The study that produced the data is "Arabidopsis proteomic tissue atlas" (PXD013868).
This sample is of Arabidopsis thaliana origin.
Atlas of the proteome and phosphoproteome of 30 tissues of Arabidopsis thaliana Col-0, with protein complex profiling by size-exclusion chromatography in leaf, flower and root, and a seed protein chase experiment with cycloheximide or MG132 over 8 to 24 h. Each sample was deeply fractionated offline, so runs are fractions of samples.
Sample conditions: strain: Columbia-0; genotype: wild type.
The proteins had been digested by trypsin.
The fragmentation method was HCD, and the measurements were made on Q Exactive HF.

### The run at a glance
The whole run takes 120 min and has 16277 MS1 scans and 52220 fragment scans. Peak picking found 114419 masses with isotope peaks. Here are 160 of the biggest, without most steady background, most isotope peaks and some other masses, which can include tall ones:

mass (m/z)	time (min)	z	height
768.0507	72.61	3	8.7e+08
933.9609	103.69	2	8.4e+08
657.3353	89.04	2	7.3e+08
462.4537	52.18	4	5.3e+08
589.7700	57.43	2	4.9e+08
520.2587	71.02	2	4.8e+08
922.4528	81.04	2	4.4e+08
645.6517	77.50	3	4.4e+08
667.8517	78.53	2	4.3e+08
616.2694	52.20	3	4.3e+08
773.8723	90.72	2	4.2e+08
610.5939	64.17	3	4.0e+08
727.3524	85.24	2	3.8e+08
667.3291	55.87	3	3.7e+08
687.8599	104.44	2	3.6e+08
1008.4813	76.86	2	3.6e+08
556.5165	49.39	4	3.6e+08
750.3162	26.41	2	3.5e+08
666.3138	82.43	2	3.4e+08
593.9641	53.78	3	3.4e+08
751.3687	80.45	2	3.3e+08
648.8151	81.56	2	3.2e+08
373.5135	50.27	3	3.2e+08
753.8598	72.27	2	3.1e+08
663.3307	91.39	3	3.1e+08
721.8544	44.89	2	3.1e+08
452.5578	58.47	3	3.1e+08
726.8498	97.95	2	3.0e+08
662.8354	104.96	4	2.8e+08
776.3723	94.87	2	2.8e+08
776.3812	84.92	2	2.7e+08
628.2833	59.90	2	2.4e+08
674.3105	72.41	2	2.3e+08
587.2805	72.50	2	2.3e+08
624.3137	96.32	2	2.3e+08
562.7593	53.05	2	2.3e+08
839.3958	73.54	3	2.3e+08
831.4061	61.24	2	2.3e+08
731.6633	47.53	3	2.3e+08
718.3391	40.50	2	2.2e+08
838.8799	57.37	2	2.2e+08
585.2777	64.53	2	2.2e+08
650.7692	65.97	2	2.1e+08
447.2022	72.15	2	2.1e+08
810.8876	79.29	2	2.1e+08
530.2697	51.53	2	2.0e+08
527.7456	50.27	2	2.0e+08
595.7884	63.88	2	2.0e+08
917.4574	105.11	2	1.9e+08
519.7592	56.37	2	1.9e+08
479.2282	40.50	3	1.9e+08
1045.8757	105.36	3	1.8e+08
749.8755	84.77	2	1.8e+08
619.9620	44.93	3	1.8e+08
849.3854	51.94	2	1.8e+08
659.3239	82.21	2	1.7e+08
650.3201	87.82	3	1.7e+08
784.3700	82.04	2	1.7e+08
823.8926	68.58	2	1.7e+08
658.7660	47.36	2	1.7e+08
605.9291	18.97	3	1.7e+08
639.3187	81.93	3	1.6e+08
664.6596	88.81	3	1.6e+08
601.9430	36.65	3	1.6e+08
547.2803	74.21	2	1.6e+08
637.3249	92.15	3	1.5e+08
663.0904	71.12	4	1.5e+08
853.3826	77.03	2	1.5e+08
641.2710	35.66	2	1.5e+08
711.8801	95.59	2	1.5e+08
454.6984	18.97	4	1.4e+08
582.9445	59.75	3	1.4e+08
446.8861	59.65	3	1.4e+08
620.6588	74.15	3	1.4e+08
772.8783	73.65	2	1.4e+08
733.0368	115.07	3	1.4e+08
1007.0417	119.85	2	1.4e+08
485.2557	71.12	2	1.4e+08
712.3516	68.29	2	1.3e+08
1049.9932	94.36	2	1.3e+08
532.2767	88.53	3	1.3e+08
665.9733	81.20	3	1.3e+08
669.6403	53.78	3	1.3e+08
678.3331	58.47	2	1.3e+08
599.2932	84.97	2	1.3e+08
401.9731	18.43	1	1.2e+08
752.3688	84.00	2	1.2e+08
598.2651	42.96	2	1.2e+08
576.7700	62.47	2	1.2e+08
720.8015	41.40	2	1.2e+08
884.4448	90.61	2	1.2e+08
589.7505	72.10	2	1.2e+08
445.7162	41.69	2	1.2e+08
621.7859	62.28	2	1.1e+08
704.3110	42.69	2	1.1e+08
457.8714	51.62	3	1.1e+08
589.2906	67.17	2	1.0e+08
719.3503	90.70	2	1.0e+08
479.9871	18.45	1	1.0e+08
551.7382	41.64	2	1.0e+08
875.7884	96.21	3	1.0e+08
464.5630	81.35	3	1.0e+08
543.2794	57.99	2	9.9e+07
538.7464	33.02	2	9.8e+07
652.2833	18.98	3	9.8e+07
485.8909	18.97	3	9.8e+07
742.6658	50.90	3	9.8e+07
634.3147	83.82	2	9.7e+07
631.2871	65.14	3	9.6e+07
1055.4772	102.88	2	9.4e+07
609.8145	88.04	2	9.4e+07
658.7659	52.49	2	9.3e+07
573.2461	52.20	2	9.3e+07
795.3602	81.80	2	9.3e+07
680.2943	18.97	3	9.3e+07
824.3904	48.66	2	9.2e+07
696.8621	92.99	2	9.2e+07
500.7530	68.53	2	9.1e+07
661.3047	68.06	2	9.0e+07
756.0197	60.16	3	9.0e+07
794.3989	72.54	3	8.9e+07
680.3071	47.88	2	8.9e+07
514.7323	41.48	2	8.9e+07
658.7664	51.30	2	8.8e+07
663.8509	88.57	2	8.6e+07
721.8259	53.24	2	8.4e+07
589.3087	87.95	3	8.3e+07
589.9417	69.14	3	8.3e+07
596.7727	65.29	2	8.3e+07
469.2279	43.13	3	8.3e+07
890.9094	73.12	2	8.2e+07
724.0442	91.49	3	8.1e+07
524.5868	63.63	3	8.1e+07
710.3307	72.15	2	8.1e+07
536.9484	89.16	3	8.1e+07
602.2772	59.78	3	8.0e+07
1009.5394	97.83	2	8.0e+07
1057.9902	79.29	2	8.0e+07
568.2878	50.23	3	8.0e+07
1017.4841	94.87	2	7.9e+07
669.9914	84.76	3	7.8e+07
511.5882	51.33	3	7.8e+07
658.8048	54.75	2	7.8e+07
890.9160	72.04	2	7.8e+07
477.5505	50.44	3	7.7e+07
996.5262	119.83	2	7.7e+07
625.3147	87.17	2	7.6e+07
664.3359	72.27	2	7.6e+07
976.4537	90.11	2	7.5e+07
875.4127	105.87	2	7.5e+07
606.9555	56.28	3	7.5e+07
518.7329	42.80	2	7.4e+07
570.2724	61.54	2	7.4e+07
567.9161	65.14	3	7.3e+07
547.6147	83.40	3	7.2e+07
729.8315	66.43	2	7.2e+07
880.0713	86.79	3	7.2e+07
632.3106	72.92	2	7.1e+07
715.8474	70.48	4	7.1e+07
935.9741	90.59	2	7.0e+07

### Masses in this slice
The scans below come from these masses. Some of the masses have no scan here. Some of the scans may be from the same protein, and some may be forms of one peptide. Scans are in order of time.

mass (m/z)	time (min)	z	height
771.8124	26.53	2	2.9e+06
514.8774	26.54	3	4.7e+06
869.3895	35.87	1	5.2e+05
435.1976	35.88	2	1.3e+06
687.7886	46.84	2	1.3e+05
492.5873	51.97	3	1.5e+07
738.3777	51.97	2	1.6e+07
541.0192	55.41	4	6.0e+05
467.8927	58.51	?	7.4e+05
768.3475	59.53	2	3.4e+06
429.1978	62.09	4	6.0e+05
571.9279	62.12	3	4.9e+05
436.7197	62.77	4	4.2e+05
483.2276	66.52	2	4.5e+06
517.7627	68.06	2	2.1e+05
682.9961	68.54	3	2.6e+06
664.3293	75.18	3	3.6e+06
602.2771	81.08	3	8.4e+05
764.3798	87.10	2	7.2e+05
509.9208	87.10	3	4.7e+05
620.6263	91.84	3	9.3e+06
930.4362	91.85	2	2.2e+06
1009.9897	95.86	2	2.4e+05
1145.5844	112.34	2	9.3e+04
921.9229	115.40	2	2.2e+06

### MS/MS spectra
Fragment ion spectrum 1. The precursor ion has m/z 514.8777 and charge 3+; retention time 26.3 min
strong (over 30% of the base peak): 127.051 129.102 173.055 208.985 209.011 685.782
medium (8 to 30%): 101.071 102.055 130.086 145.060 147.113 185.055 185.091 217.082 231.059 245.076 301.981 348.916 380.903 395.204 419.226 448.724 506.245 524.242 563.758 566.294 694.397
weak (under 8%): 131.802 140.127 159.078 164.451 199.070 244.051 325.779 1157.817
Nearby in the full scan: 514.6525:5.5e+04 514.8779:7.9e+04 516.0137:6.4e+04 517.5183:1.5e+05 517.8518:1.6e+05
Ranked matches:
1) GDDEDDSDKFSNAK (confidence 99%)
Source protein: hypothetical protein (AT9943_LOCUS2847, A0A7G2DZ50)
Ion assignments:
- 173.055: b2
- 129.102: y1-H2O
- 685.782: y12^2
- 145.060: a2
- 566.294: y5
- 147.113: y1
- 130.086: y1-NH3
- 102.055: Imm-E
- 506.245: y9^2
- 448.724: y8^2
- 563.758: y10^2
- 694.397: y6
- 419.226: y4

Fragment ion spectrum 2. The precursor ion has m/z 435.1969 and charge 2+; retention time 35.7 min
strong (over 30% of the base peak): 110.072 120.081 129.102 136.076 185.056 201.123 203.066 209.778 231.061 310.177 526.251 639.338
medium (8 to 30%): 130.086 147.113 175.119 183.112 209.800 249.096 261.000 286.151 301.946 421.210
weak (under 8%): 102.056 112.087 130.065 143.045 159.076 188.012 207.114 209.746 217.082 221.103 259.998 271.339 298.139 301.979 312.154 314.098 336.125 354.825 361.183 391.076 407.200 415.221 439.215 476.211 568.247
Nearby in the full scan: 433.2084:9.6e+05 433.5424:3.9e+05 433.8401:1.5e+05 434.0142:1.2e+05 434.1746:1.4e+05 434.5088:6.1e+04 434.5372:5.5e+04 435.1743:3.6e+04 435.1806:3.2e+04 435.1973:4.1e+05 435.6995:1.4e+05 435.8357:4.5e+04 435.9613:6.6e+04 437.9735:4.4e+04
Ranked matches:
1) DDISEYK (confidence 99%)
Source protein: Golgi SNAP receptor complex member 1-2 (GOS12, O22151)
Ion assignments:
- 526.251: y4
- 310.177: y2
- 203.066: a2
- 639.338: y5
- 231.061: b2
- 136.076: Imm-Y
- 129.102: y1-H2O
- 201.123: internal IS
- 147.113: y1
- 183.112: internal IS-H2O
- 421.210: y3-H2O
- 130.086: y1-NH3
- 439.215: y3
- 217.082: internal SE
- 102.056: Imm-E

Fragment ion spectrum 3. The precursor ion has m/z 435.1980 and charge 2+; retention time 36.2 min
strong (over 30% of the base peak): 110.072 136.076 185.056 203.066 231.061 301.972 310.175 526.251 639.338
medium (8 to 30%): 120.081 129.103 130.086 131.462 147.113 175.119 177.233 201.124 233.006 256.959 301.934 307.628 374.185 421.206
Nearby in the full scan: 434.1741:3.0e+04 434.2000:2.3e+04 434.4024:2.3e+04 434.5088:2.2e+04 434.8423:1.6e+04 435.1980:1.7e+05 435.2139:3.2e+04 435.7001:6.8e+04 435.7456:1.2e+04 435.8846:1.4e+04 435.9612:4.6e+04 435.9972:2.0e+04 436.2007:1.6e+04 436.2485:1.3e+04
Same precursor as scan 2. Recurring here: scan 2's b2, y1, y2, y4 and y5.
Ranked matches:
1) DDISEYK (confidence 98%)
Source protein: Golgi SNAP receptor complex member 1-2 (GOS12, O22151)
Ion assignments:
- 310.175: y2
- 526.251: y4
- 136.076: Imm-Y
- 639.338: y5
- 203.066: a2
- 231.061: b2
- 147.113: y1
- 201.124: internal IS
- 421.206: y3-H2O
- 130.086: y1-NH3
- 129.103: y1-H2O

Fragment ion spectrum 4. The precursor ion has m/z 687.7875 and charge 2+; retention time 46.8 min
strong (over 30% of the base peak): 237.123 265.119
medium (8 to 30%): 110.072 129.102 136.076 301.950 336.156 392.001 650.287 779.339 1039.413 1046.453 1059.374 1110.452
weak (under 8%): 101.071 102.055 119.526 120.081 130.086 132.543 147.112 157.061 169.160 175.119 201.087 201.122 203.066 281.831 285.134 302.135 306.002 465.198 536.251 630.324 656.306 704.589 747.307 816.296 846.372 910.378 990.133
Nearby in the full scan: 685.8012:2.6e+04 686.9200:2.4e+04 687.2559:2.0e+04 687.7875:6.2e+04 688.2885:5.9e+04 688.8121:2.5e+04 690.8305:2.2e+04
Ranked matches:
1) TYAEMENVM[Oxidation]DR (confidence 99%)
Source protein: GrpE protein homolog 2, mitochondrial (Mge2, Q8LB47)
Ion assignments:
- 237.123: a2
- 265.119: b2
- 1110.452: y9
- 779.339: y6
- 1039.413: y8
- 1046.453: y9-CH4SO
- 136.076: Imm-Y
- 650.287: y5
- 336.156: b3
- 910.378: y7
- 201.087: internal AE
- 102.055: Imm-E
- 175.119: y1
- 465.198: b4
- 846.372: y7-CH4SO
- 536.251: y4

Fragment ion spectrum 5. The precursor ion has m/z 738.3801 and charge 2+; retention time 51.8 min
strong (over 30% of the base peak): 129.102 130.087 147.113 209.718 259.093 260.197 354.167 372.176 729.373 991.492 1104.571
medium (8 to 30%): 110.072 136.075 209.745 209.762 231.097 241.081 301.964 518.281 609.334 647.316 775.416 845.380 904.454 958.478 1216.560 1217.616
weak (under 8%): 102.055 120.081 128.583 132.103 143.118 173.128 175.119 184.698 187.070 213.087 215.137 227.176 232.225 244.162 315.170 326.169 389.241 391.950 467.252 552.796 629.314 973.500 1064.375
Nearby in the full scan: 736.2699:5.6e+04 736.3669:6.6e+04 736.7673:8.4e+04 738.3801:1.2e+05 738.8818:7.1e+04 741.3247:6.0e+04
Ranked matches:
1) EELLSEKEEEIK (confidence 99%)
Source protein: GrpE protein homolog 2, mitochondrial (Mge2, Q8LB47)
Ion assignments:
- 259.093: b2
- 991.492: y8
- 147.113: y1
- 372.176: b3
- 260.197: y2
- 729.373: p-H2O^2
- 129.102: y1-H2O
- 354.167: b3-H2O
- 130.087: y1-NH3
- 1104.571: y9
- 1216.560: b10
- 609.334: y10^2
- 241.081: b2-H2O
- 904.454: y7
- 231.097: a2
- 775.416: y6
- 958.478: b8
- 647.316: y5
- 518.281: y4
- 629.314: y5-H2O
- 102.055: a1
- 389.241: y3
- 973.500: y8-H2O
- 467.252: b4-H2O
- 227.176: internal LL
- 552.796: y9^2

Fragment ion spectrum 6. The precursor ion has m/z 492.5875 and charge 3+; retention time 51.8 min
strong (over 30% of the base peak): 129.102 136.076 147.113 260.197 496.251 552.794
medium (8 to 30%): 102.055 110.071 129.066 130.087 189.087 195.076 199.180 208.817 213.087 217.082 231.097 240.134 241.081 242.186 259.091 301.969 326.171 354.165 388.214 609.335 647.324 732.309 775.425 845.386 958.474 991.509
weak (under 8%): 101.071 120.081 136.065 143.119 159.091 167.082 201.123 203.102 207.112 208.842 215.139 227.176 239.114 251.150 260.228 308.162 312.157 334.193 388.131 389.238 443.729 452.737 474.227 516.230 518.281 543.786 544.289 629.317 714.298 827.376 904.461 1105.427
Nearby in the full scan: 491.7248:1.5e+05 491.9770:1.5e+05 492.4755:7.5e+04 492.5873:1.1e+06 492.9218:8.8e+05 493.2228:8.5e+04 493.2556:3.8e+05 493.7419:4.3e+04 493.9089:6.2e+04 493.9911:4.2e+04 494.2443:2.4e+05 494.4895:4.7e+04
Same neutral mass as scan 5, at another charge and at about the same time. The peaks in common include that scan's y2, y3, y4, y5, y6, y7, y9^2 and y10^2.
Ranked matches:
1) EELLSEKEEEIK (confidence 99%)
Source protein: GrpE protein homolog 2, mitochondrial (Mge2, Q8LB47)
Ion assignments:
- 496.251: y8^2
- 260.197: y2
- 129.102: y1-H2O
- 147.113: y1
- 552.794: y9^2
- 199.180: internal LL-CO
- 130.087: y1-NH3
- 354.165: b3-H2O
- 647.324: y5
- 775.425: y6
- 241.081: b2-H2O
- 231.097: a2
- 609.335: y10^2
- 259.091: b2
- 102.055: a1
- 189.087: internal SE-CO
- 388.214: y6^2
- 217.082: internal SE
- 958.474: b8
- 242.186: y2-H2O
- 518.281: y4
- 443.729: y7-H2O^2
- 227.176: internal LL
- 904.461: y7
- 629.317: y5-H2O
- 201.123: internal LS
- 389.238: y3
- 544.289: y9-H2O^2+i
- 452.737: y7^2
- 543.786: y9-H2O^2
- 516.230: internal EKEE

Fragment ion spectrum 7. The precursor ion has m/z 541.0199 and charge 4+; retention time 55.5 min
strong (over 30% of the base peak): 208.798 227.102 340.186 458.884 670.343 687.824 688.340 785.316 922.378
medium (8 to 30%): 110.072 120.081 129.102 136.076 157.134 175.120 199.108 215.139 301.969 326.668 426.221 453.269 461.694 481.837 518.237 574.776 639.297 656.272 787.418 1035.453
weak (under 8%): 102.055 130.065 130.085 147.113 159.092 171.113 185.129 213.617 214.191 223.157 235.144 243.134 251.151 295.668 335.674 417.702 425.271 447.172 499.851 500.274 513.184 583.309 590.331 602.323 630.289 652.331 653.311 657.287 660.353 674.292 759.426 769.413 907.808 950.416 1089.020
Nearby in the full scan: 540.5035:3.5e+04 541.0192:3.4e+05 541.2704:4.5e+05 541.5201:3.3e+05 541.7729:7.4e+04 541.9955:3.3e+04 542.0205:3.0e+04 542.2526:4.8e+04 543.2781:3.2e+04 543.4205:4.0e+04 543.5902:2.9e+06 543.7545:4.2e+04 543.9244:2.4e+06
Ranked matches:
1) KIEETSVPEIIHEDDGGHR (confidence 99%)
Source protein: Uncharacterized protein (C24_LOCUS18686, A0A5S9XUD2)
Ion assignments:
- 688.340: b6
- 687.824: y12^2
- 670.343: b6-H2O
- 340.186: internal PEI
- 227.102: internal PE
- 922.378: y8
- 785.316: y7
- 458.884: y12^3
- 426.221: y4
- 110.072: Imm-H
- 461.694: y8^2
- 175.120: y1
- 199.108: internal PE-CO
- 787.418: b7
- 574.776: y10^2
- 656.272: y6
- 639.297: y11^2
- 518.237: y9^2
- 453.269: internal PEII
- 215.139: internal IE-CO
- 1035.453: y9
- 590.331: internal PEIIH
- 660.353: a6
- 335.674: b6-H2O^2
- 630.289: y11-H2O^2
- 243.134: internal IE
- 251.151: internal IH
- 102.055: Imm-E
- 583.309: b5-H2O
- 769.413: b7-H2O
- 214.191: a2
- 223.157: internal IH-CO
- 759.426: a7
- 447.172: internal EETS
- 500.274: b4
- 213.617: y4^2

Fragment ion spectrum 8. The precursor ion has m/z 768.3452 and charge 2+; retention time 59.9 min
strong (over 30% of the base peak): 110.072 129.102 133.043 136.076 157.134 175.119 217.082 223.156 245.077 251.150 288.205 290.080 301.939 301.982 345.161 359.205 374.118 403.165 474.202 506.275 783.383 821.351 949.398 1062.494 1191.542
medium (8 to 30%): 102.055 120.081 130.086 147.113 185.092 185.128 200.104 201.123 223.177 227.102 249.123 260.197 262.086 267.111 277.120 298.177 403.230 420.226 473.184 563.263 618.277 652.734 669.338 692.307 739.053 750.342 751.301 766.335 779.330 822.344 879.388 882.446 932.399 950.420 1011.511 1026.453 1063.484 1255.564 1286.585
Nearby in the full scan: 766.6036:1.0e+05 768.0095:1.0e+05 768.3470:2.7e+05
Ranked matches:
1) AIC[Carbamidomethyl]ELQEEC[Carbamidomethyl]DLR (confidence 99%)
Source protein: Conserved oligomeric Golgi complex subunit 4 (COG4, Q8L838)
Ion assignments:
- 949.398: y7
- 133.043: Imm-C(cam)
- 821.351: y6
- 1062.494: y8
- 474.202: b4
- 175.119: y1
- 157.134: a2
- 288.205: y2
- 403.165: internal IC[Carbamidomethyl]E
- 1191.542: y9
- 345.161: b3
- 185.128: b2
- 102.055: Imm-E
- 692.307: y5
- 403.230: y3
- 563.263: y4

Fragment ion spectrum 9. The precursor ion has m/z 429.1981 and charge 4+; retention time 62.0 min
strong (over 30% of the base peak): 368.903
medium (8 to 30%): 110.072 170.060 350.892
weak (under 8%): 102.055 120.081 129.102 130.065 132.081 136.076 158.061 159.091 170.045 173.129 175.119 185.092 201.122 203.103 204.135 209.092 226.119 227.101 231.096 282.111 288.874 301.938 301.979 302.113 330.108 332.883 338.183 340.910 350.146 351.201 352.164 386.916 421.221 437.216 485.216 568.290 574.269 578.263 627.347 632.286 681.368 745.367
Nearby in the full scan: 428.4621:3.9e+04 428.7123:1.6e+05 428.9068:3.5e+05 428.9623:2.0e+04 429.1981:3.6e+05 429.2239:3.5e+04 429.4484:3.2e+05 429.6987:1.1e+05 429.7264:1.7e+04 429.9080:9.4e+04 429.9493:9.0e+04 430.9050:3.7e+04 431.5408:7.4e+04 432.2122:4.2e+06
Ranked matches:
1) WDKESGEHLFM[Oxidation]YR (confidence 99%)
Source protein: Chitinase domain-containing protein 1 (AT9943_LOCUS14513, A0A7G2EV69)
Ion assignments:
- 110.072: Imm-H
- 159.091: Imm-W
- 120.081: Imm-F
- 568.290: y4-CH4SO
- 632.286: y4
- 136.076: Imm-Y
- 175.119: y1
- 485.216: y3
- 421.221: y3-CH4SO
- 681.368: y5-CH4SO
- 745.367: y5
- 302.113: b2
- 338.183: y2
- 102.055: Imm-E
- 578.263: y9^2

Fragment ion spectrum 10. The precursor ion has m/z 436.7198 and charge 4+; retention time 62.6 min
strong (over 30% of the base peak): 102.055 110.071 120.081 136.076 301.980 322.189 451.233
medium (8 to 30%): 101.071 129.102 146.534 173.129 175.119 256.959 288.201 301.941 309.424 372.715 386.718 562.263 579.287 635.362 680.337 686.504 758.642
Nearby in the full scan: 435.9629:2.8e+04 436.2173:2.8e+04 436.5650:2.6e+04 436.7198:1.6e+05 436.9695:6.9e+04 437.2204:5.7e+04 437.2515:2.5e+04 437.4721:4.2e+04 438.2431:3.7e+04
Ranked matches:
1) HRDILHEYTQEFR (confidence 99%)
Source protein: Golgi SNAP receptor complex member 1-2 (GOS12, O22151)
Ion assignments:
- 136.076: Imm-Y
- 451.233: y3
- 110.071: Imm-H
- 120.081: Imm-F
- 322.189: y2
- 102.055: Imm-E
- 175.119: y1
- 635.362: b5
- 562.263: y4-NH3
- 579.287: y4
- 386.718: b6^2
- 101.071: Imm-Q
- 680.337: y5

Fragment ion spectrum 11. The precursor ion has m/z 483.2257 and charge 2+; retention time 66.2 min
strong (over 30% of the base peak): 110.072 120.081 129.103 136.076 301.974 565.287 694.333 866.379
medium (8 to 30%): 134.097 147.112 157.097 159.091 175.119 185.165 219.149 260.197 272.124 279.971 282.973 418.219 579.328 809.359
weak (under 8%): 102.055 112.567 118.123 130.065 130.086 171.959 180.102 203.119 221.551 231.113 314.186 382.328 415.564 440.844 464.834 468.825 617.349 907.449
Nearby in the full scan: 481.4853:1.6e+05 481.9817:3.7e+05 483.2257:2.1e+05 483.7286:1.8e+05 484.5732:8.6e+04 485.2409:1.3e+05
Ranked matches:
1) VGDEFGWR (confidence 99%)
Source protein: Early nodulin-like protein 7 (ENODL7, Q9SQN9)
Ion assignments:
- 866.379: y7
- 120.081: Imm-F
- 129.103: a2
- 565.287: y4
- 694.333: y5
- 809.359: y6
- 418.219: y3
- 175.119: y1
- 157.097: b2
- 272.124: b3
- 159.091: Imm-W
- 102.055: Imm-E

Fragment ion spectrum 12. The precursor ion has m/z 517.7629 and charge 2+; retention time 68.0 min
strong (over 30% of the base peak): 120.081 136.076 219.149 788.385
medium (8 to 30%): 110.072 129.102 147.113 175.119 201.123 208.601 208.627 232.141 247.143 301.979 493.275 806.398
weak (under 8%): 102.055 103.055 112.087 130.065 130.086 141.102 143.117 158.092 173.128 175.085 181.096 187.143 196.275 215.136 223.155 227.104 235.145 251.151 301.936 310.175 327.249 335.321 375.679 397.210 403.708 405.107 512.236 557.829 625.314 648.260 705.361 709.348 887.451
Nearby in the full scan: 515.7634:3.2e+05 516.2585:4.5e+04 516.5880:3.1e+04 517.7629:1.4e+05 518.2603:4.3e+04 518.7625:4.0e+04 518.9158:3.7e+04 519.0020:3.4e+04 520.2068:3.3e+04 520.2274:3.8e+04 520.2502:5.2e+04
Ranked matches:
1) FVYLDSYK (confidence 99%)
Source protein: hypothetical protein (AT9943_LOCUS2847, A0A7G2DZ50)
Ion assignments:
- 120.081: Imm-F
- 219.149: a2
- 788.385: y6
- 136.076: Imm-Y
- 147.113: y1
- 247.143: b2
- 129.102: y1-H2O
- 397.210: y3
- 625.314: y5
- 130.086: y1-NH3
- 512.236: y4
- 887.451: y7
- 310.175: y2

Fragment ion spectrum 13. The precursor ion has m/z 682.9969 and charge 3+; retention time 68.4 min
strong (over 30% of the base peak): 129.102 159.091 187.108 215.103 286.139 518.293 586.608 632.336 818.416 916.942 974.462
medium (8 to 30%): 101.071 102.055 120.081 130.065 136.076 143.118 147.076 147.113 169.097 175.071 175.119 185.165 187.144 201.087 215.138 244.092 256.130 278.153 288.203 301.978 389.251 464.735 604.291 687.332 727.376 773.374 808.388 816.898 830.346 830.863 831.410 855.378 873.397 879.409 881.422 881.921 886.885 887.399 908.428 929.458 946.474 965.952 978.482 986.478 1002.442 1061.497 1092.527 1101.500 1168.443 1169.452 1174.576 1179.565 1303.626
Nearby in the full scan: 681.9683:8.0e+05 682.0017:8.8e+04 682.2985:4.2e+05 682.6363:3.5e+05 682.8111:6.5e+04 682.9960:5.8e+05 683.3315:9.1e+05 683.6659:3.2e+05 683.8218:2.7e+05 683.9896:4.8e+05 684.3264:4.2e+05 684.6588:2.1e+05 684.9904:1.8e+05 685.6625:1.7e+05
Ranked matches:
1) VDAESNKELDQWNETLR (confidence 99%)
Source protein: Dual specificity protein phosphatase PHS1 (PHS1, Q75QN6)
Ion assignments:
- 215.103: b2
- 632.336: y5
- 159.091: Imm-W
- 187.108: a2
- 818.416: y6
- 916.942: y15^2
- 518.293: y4
- 974.462: y16^2
- 286.139: b3
- 946.474: y7
- 175.119: y1
- 389.251: y3
- 816.898: y13^2
- 1061.497: y8
- 1303.626: y10
- 215.138: internal TL
- 873.397: b8
- 201.087: internal AE
- 808.388: y13-NH3^2
- 1174.576: y9
- 244.092: internal DQ
- 187.144: internal TL-CO
- 881.921: y14^2+i
- 102.055: Imm-E
- 464.735: y7-H2O^2
- 1101.500: b10
- 855.378: b8-H2O
- 881.422: y14^2
- 908.428: y15-NH3^2
- 288.203: y2
- 101.071: Imm-Q
- 986.478: b9

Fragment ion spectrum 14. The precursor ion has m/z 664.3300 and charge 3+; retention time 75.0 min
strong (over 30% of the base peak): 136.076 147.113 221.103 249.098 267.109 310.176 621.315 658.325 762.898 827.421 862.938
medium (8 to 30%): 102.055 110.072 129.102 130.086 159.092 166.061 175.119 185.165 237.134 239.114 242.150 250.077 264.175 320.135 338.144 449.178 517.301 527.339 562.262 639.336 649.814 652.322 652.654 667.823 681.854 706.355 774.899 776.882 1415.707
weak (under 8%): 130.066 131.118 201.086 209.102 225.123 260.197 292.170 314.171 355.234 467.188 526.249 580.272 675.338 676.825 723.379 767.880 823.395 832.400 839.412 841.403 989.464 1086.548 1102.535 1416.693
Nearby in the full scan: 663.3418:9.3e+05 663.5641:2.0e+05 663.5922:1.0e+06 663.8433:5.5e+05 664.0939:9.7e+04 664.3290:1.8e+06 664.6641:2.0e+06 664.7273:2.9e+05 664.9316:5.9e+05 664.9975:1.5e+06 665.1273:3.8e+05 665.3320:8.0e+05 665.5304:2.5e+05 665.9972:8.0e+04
Against scan 3, the neutral mass is about 1121.59 Da heavier. The peaks in common include that scan's y1, y2, y4 and y5.
Ranked matches:
1) EHAELLSSVRDDISEYK (confidence 99%)
Source protein: Golgi SNAP receptor complex member 1-2 (GOS12, O22151)
Ion assignments:
- 862.938: y15^2
- 249.098: b2-H2O
- 658.325: p-H2O^3
- 267.109: b2
- 310.176: y2
- 827.421: y14^2
- 621.315: y16^3
- 136.076: Imm-Y
- 147.113: y1
- 762.898: y13^2
- 449.178: b4-H2O
- 129.102: y1-H2O
- 706.355: y12^2
- 320.135: b3-H2O
- 338.144: b3
- 130.086: y1-NH3
- 649.814: y11^2
- 562.262: b5-H2O
- 110.072: Imm-H
- 639.336: y5
- 239.114: a2
- 667.823: b12-H2O^2
- 102.055: a1
- 776.882: b14^2
- 467.188: b4
- 314.171: internal AEL
- 832.400: b15-H2O^2
- 580.272: b5
- 767.880: b14-H2O^2
- 201.086: internal AE
- 841.403: b15^2
- 526.249: y4
- 209.102: internal HA
- 676.825: b12^2

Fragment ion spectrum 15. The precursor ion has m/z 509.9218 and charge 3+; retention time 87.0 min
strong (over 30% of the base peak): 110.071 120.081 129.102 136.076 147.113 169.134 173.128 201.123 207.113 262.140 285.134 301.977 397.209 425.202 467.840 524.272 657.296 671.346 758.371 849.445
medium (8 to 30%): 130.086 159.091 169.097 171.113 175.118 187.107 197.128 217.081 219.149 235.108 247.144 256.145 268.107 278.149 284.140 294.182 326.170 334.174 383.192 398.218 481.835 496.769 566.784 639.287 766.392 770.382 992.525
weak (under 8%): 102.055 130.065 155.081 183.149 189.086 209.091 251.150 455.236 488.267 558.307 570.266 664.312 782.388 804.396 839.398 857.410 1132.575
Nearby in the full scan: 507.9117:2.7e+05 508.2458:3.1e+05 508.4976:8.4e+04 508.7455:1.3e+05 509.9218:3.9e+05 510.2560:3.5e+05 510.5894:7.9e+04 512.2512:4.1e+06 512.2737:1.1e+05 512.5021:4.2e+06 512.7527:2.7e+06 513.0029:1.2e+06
Ranked matches:
1) FHIGDSLSFVYDK (confidence 99%)
Source protein: Early nodulin-like protein 7 (ENODL7, Q9SQN9)
Ion assignments:
- 120.081: Imm-F
- 425.202: y3
- 758.371: y6
- 524.272: y4
- 173.128: internal SL-CO
- 147.113: y1
- 285.134: b2
- 657.296: b6
- 129.102: y1-H2O
- 110.071: Imm-H
- 207.113: internal SF-CO
- 262.140: y2
- 136.076: Imm-Y
- 201.123: internal SL
- 671.346: y5
- 130.086: y1-NH3
- 235.108: internal SF
- 639.287: b6-H2O
- 398.218: b3
- 219.149: internal FV-CO
- 171.113: internal IG
- 247.144: internal FV
- 334.174: internal SFV
- 770.382: b7
- 839.398: b8-H2O
- 455.236: b4
- 251.150: internal HI
- 857.410: b8
- 570.266: b5

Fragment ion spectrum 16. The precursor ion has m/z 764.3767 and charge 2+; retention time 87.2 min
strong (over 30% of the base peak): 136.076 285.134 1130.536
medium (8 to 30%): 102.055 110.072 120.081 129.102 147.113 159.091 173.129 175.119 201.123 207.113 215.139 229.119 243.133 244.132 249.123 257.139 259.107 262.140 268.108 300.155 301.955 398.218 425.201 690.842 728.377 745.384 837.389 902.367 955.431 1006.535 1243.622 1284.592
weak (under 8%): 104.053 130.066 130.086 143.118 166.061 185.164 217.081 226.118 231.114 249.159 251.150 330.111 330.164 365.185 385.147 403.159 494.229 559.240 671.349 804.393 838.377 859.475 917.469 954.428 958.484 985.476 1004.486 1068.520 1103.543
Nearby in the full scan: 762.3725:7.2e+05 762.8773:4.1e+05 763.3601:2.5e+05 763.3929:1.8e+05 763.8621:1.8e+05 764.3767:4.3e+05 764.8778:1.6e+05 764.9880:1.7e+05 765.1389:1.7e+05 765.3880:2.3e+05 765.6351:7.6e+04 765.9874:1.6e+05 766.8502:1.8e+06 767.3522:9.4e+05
The same neutral mass as scan 15, at another charge and at about the same time. Recurring here: scan 15's b2, b3, y1, y2 and y3.
Ranked matches:
1) FHIGDSLSFVYDK (confidence 99%)
Source protein: Early nodulin-like protein 7 (ENODL7, Q9SQN9)
Ion assignments:
- 285.134: b2
- 136.076: Imm-Y
- 1130.536: y10
- 398.218: b3
- 120.081: Imm-F
- 1243.622: y11
- 129.102: y1-H2O
- 147.113: y1
- 201.123: internal SL
- 425.201: y3
- 110.072: Imm-H
- 173.129: internal SL-CO
- 257.139: a2
- 262.140: y2
- 690.842: y12^2
- 244.132: y2-H2O
- 130.086: y1-NH3
- 1103.543: b10
- 958.484: y8
- 251.150: internal HI
- 1004.486: b9

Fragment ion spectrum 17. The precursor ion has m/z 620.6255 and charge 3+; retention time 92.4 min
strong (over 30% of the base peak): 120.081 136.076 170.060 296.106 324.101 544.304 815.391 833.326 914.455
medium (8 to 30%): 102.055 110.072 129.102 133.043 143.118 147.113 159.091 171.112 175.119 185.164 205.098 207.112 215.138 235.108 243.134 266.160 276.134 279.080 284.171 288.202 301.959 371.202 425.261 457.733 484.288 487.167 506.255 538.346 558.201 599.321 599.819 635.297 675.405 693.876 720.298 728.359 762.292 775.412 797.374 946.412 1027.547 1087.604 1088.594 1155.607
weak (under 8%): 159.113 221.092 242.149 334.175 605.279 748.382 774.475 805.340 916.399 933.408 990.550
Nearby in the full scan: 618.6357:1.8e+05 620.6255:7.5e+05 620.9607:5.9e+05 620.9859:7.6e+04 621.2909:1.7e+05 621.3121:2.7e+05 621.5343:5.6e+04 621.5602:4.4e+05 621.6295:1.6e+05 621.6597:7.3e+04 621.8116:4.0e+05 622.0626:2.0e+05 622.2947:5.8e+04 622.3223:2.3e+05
Ranked matches:
1) C[Carbamidomethyl]YYAFGALVSEDLSHK (confidence 99%)
Source protein: Multiple organellar RNA editing factor 8, chloroplastic/mitochondrial (MORF8, Q9LKA5)
Ion assignments:
- 815.391: y7
- 136.076: Imm-Y
- 296.106: a2
- 914.455: y8
- 120.081: Imm-F
- 833.326: b7
- 324.101: b2
- 487.167: b3
- 1027.547: y9
- 728.359: y6
- 284.171: y2
- 133.043: a1
- 371.202: y3
- 205.098: internal FG
- 129.102: y1-H2O
- 276.134: internal AFG
- 599.321: y5
- 110.072: Imm-H
- 235.108: internal YA
- 484.288: y4
- 762.292: b6
- 102.055: Imm-E
- 797.374: y7-H2O
- 207.112: internal YA-CO
- 457.733: y8^2
- 558.201: b4
- 147.113: y1
- 266.160: y2-H2O
- 946.412: b8
- 1155.607: y11
- 242.149: internal GAL
- 805.340: a7

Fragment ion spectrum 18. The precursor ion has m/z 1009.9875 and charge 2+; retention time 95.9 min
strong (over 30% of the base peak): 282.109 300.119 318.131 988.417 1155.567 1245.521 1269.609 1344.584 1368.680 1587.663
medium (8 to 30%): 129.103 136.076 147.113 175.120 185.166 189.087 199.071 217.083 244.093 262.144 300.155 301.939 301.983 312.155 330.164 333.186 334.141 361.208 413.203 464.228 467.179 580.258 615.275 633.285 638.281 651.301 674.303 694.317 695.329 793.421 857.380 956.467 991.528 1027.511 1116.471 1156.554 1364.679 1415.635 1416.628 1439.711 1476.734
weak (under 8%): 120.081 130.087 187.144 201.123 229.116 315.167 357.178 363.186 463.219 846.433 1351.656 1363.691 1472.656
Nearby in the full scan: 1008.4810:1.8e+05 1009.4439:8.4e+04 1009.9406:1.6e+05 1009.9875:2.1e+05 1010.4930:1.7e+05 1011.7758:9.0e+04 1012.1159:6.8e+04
Ranked matches:
1) STYDLAVNGAAYGFEVVDK (confidence 99%)
Source protein: hypothetical protein (AT9943_LOCUS2847, A0A7G2DZ50)
Ion assignments:
- 1269.609: y12
- 1155.567: y11
- 1368.680: y13
- 651.301: b6
- 136.076: Imm-Y
- 467.179: b4
- 361.208: y3
- 262.144: y2
- 147.113: y1
- 1439.711: y14
- 956.467: y8
- 1027.511: y9
- 129.103: y1-H2O
- 189.087: b2
- 633.285: b6-H2O
- 793.421: y7
- 300.155: internal DLA
- 580.258: b5
- 334.141: b3-H2O
- 463.219: internal YDLA
- 120.081: Imm-F
- 130.087: y1-NH3
- 1351.656: y13-NH3

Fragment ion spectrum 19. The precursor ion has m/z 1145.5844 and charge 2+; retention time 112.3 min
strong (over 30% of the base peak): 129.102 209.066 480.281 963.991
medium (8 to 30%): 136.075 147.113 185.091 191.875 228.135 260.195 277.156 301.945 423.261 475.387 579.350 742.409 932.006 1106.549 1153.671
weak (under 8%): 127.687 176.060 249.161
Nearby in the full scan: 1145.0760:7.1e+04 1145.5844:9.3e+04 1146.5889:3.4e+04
Ranked matches:
1) LYSPLGM[Oxidation]ETEGLQLYVGYLK (confidence 90%)
Source protein: Conserved oligomeric Golgi complex subunit 4 (COG4, Q8L838)
Ion assignments:
- 480.281: y4
- 963.991: y17^2
- 129.102: y1-H2O
- 423.261: y3
- 742.409: y6
- 277.156: b2
- 147.113: y1
- 1153.671: y10
- 136.075: Imm-Y
- 185.091: internal SP
- 260.195: y2
- 579.350: y5
- 249.161: a2

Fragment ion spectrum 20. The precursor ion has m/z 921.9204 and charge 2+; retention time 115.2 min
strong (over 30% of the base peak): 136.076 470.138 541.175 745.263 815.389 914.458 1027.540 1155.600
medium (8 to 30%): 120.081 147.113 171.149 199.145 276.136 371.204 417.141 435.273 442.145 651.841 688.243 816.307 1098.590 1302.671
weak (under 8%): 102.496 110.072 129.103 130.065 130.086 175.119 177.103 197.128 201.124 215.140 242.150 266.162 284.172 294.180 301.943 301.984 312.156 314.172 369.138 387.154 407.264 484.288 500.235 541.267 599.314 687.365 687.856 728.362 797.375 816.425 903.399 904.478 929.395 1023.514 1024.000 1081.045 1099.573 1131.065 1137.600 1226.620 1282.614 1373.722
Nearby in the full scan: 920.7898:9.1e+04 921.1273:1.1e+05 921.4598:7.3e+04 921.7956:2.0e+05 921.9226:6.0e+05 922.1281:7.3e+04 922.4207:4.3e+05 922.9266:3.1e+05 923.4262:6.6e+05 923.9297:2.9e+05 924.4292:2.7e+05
Compared with scan 17, this peptide measures about 17.03 Da lighter. Shared peaks include scan 17's y3, y4, y5, y6, y7, y8, y9 and y11. Moved by the same mass: that scan's b3 to 470.138, b4 to 541.175, b6 to 745.263, b7 to 816.307, b8 to 929.395.
Ranked matches:
1) C[Pyro-carbamidomethyl]YYAFGALVSEDLSHK (confidence 70%)
Source protein: Multiple organellar RNA editing factor 8, chloroplastic/mitochondrial (MORF8, Q9LKA5), if the peptide is right
Ion assignments:
- 541.175: b4
- 470.138: b3
- 1155.600: y11
- 136.076: Imm-Y
- 815.389: y7
- 745.263: b6
- 914.458: y8
- 1027.540: y9
- 1302.671: y12
- 688.243: b5
- 816.307: b7
- 120.081: Imm-F
- 276.136: internal AFG
- 371.204: y3
- 147.113: y1
- 651.841: y12^2
- 442.145: a3
- 284.172: y2
- 484.288: y4
- 599.314: y5
- 728.362: y6
- 129.103: y1-H2O
- 130.086: y1-NH3
- 266.162: y2-H2O
- 929.395: b8
- 1137.600: y11-H2O
- 242.150: internal GAL
- 201.124: internal LS
- 797.375: y7-H2O
- 110.072: Imm-H

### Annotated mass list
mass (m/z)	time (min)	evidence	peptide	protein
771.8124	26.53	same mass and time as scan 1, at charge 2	GDDEDDSDKFSNAK	hypothetical protein (A0A7G2DZ50)
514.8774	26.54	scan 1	GDDEDDSDKFSNAK	hypothetical protein (A0A7G2DZ50)
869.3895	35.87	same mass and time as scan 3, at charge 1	DDISEYK	GOS12
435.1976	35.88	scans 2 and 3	DDISEYK	GOS12
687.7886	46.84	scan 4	TYAEMENVM[Oxidation]DR	Mge2
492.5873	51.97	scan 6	EELLSEKEEEIK	Mge2
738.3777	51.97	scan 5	EELLSEKEEEIK	Mge2
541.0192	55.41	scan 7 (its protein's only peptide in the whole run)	KIEETSVPEIIHEDDGGHR	Uncharacterized protein (A0A5S9XUD2) (rests on one peptide)
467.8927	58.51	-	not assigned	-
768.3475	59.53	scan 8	AIC[Carbamidomethyl]ELQEEC[Carbamidomethyl]DLR	COG4
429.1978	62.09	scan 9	WDKESGEHLFM[Oxidation]YR	Chitinase domain-containing protein 1 (A0A7G2EV69)
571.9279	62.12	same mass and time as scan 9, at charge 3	WDKESGEHLFM[Oxidation]YR	Chitinase domain-containing protein 1 (A0A7G2EV69)
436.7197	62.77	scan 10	HRDILHEYTQEFR	GOS12
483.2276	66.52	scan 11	VGDEFGWR	ENODL7
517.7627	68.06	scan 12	FVYLDSYK	hypothetical protein (A0A7G2DZ50)
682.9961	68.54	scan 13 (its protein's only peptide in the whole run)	VDAESNKELDQWNETLR	PHS1 (rests on one peptide)
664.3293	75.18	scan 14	EHAELLSSVRDDISEYK	GOS12
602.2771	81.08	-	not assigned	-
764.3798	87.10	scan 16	FHIGDSLSFVYDK	ENODL7
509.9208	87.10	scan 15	FHIGDSLSFVYDK	ENODL7
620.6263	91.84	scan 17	C[Carbamidomethyl]YYAFGALVSEDLSHK	MORF8
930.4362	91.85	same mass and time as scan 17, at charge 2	C[Carbamidomethyl]YYAFGALVSEDLSHK	MORF8
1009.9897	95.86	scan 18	STYDLAVNGAAYGFEVVDK	hypothetical protein (A0A7G2DZ50)
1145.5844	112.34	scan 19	LYSPLGM[Oxidation]ETEGLQLYVGYLK	COG4
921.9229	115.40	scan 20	C[Pyro-carbamidomethyl]YYAFGALVSEDLSHK (uncertain)	MORF8, if the peptide is right

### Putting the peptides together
- Scans 1, 12 and 18: 3 peptides of hypothetical protein (AT9943_LOCUS2847, A0A7G2DZ50). These scans cover residues 15-28 and 390-416 of its 481 residues.
- Scans 2, 3, 10 and 14: 3 peptides of Golgi SNAP receptor complex member 1-2 (GOS12, O22151). These scans cover residues 119-131 and 142-158 of its 257 residues.
- Scans 4, 5 and 6: 2 peptides of GrpE protein homolog 2, mitochondrial (Mge2, Q8LB47). These scans cover residues 152-163 and 172-182 of its 327 residues.
- Scans 8 and 19: 2 peptides of Conserved oligomeric Golgi complex subunit 4 (COG4, Q8L838). These scans cover residues 209-228 and 289-300 of its 738 residues.
- Scans 11, 15 and 16: 2 peptides of Early nodulin-like protein 7 (ENODL7, Q9SQN9). These scans cover residues 36-43 and 62-74 of its 192 residues.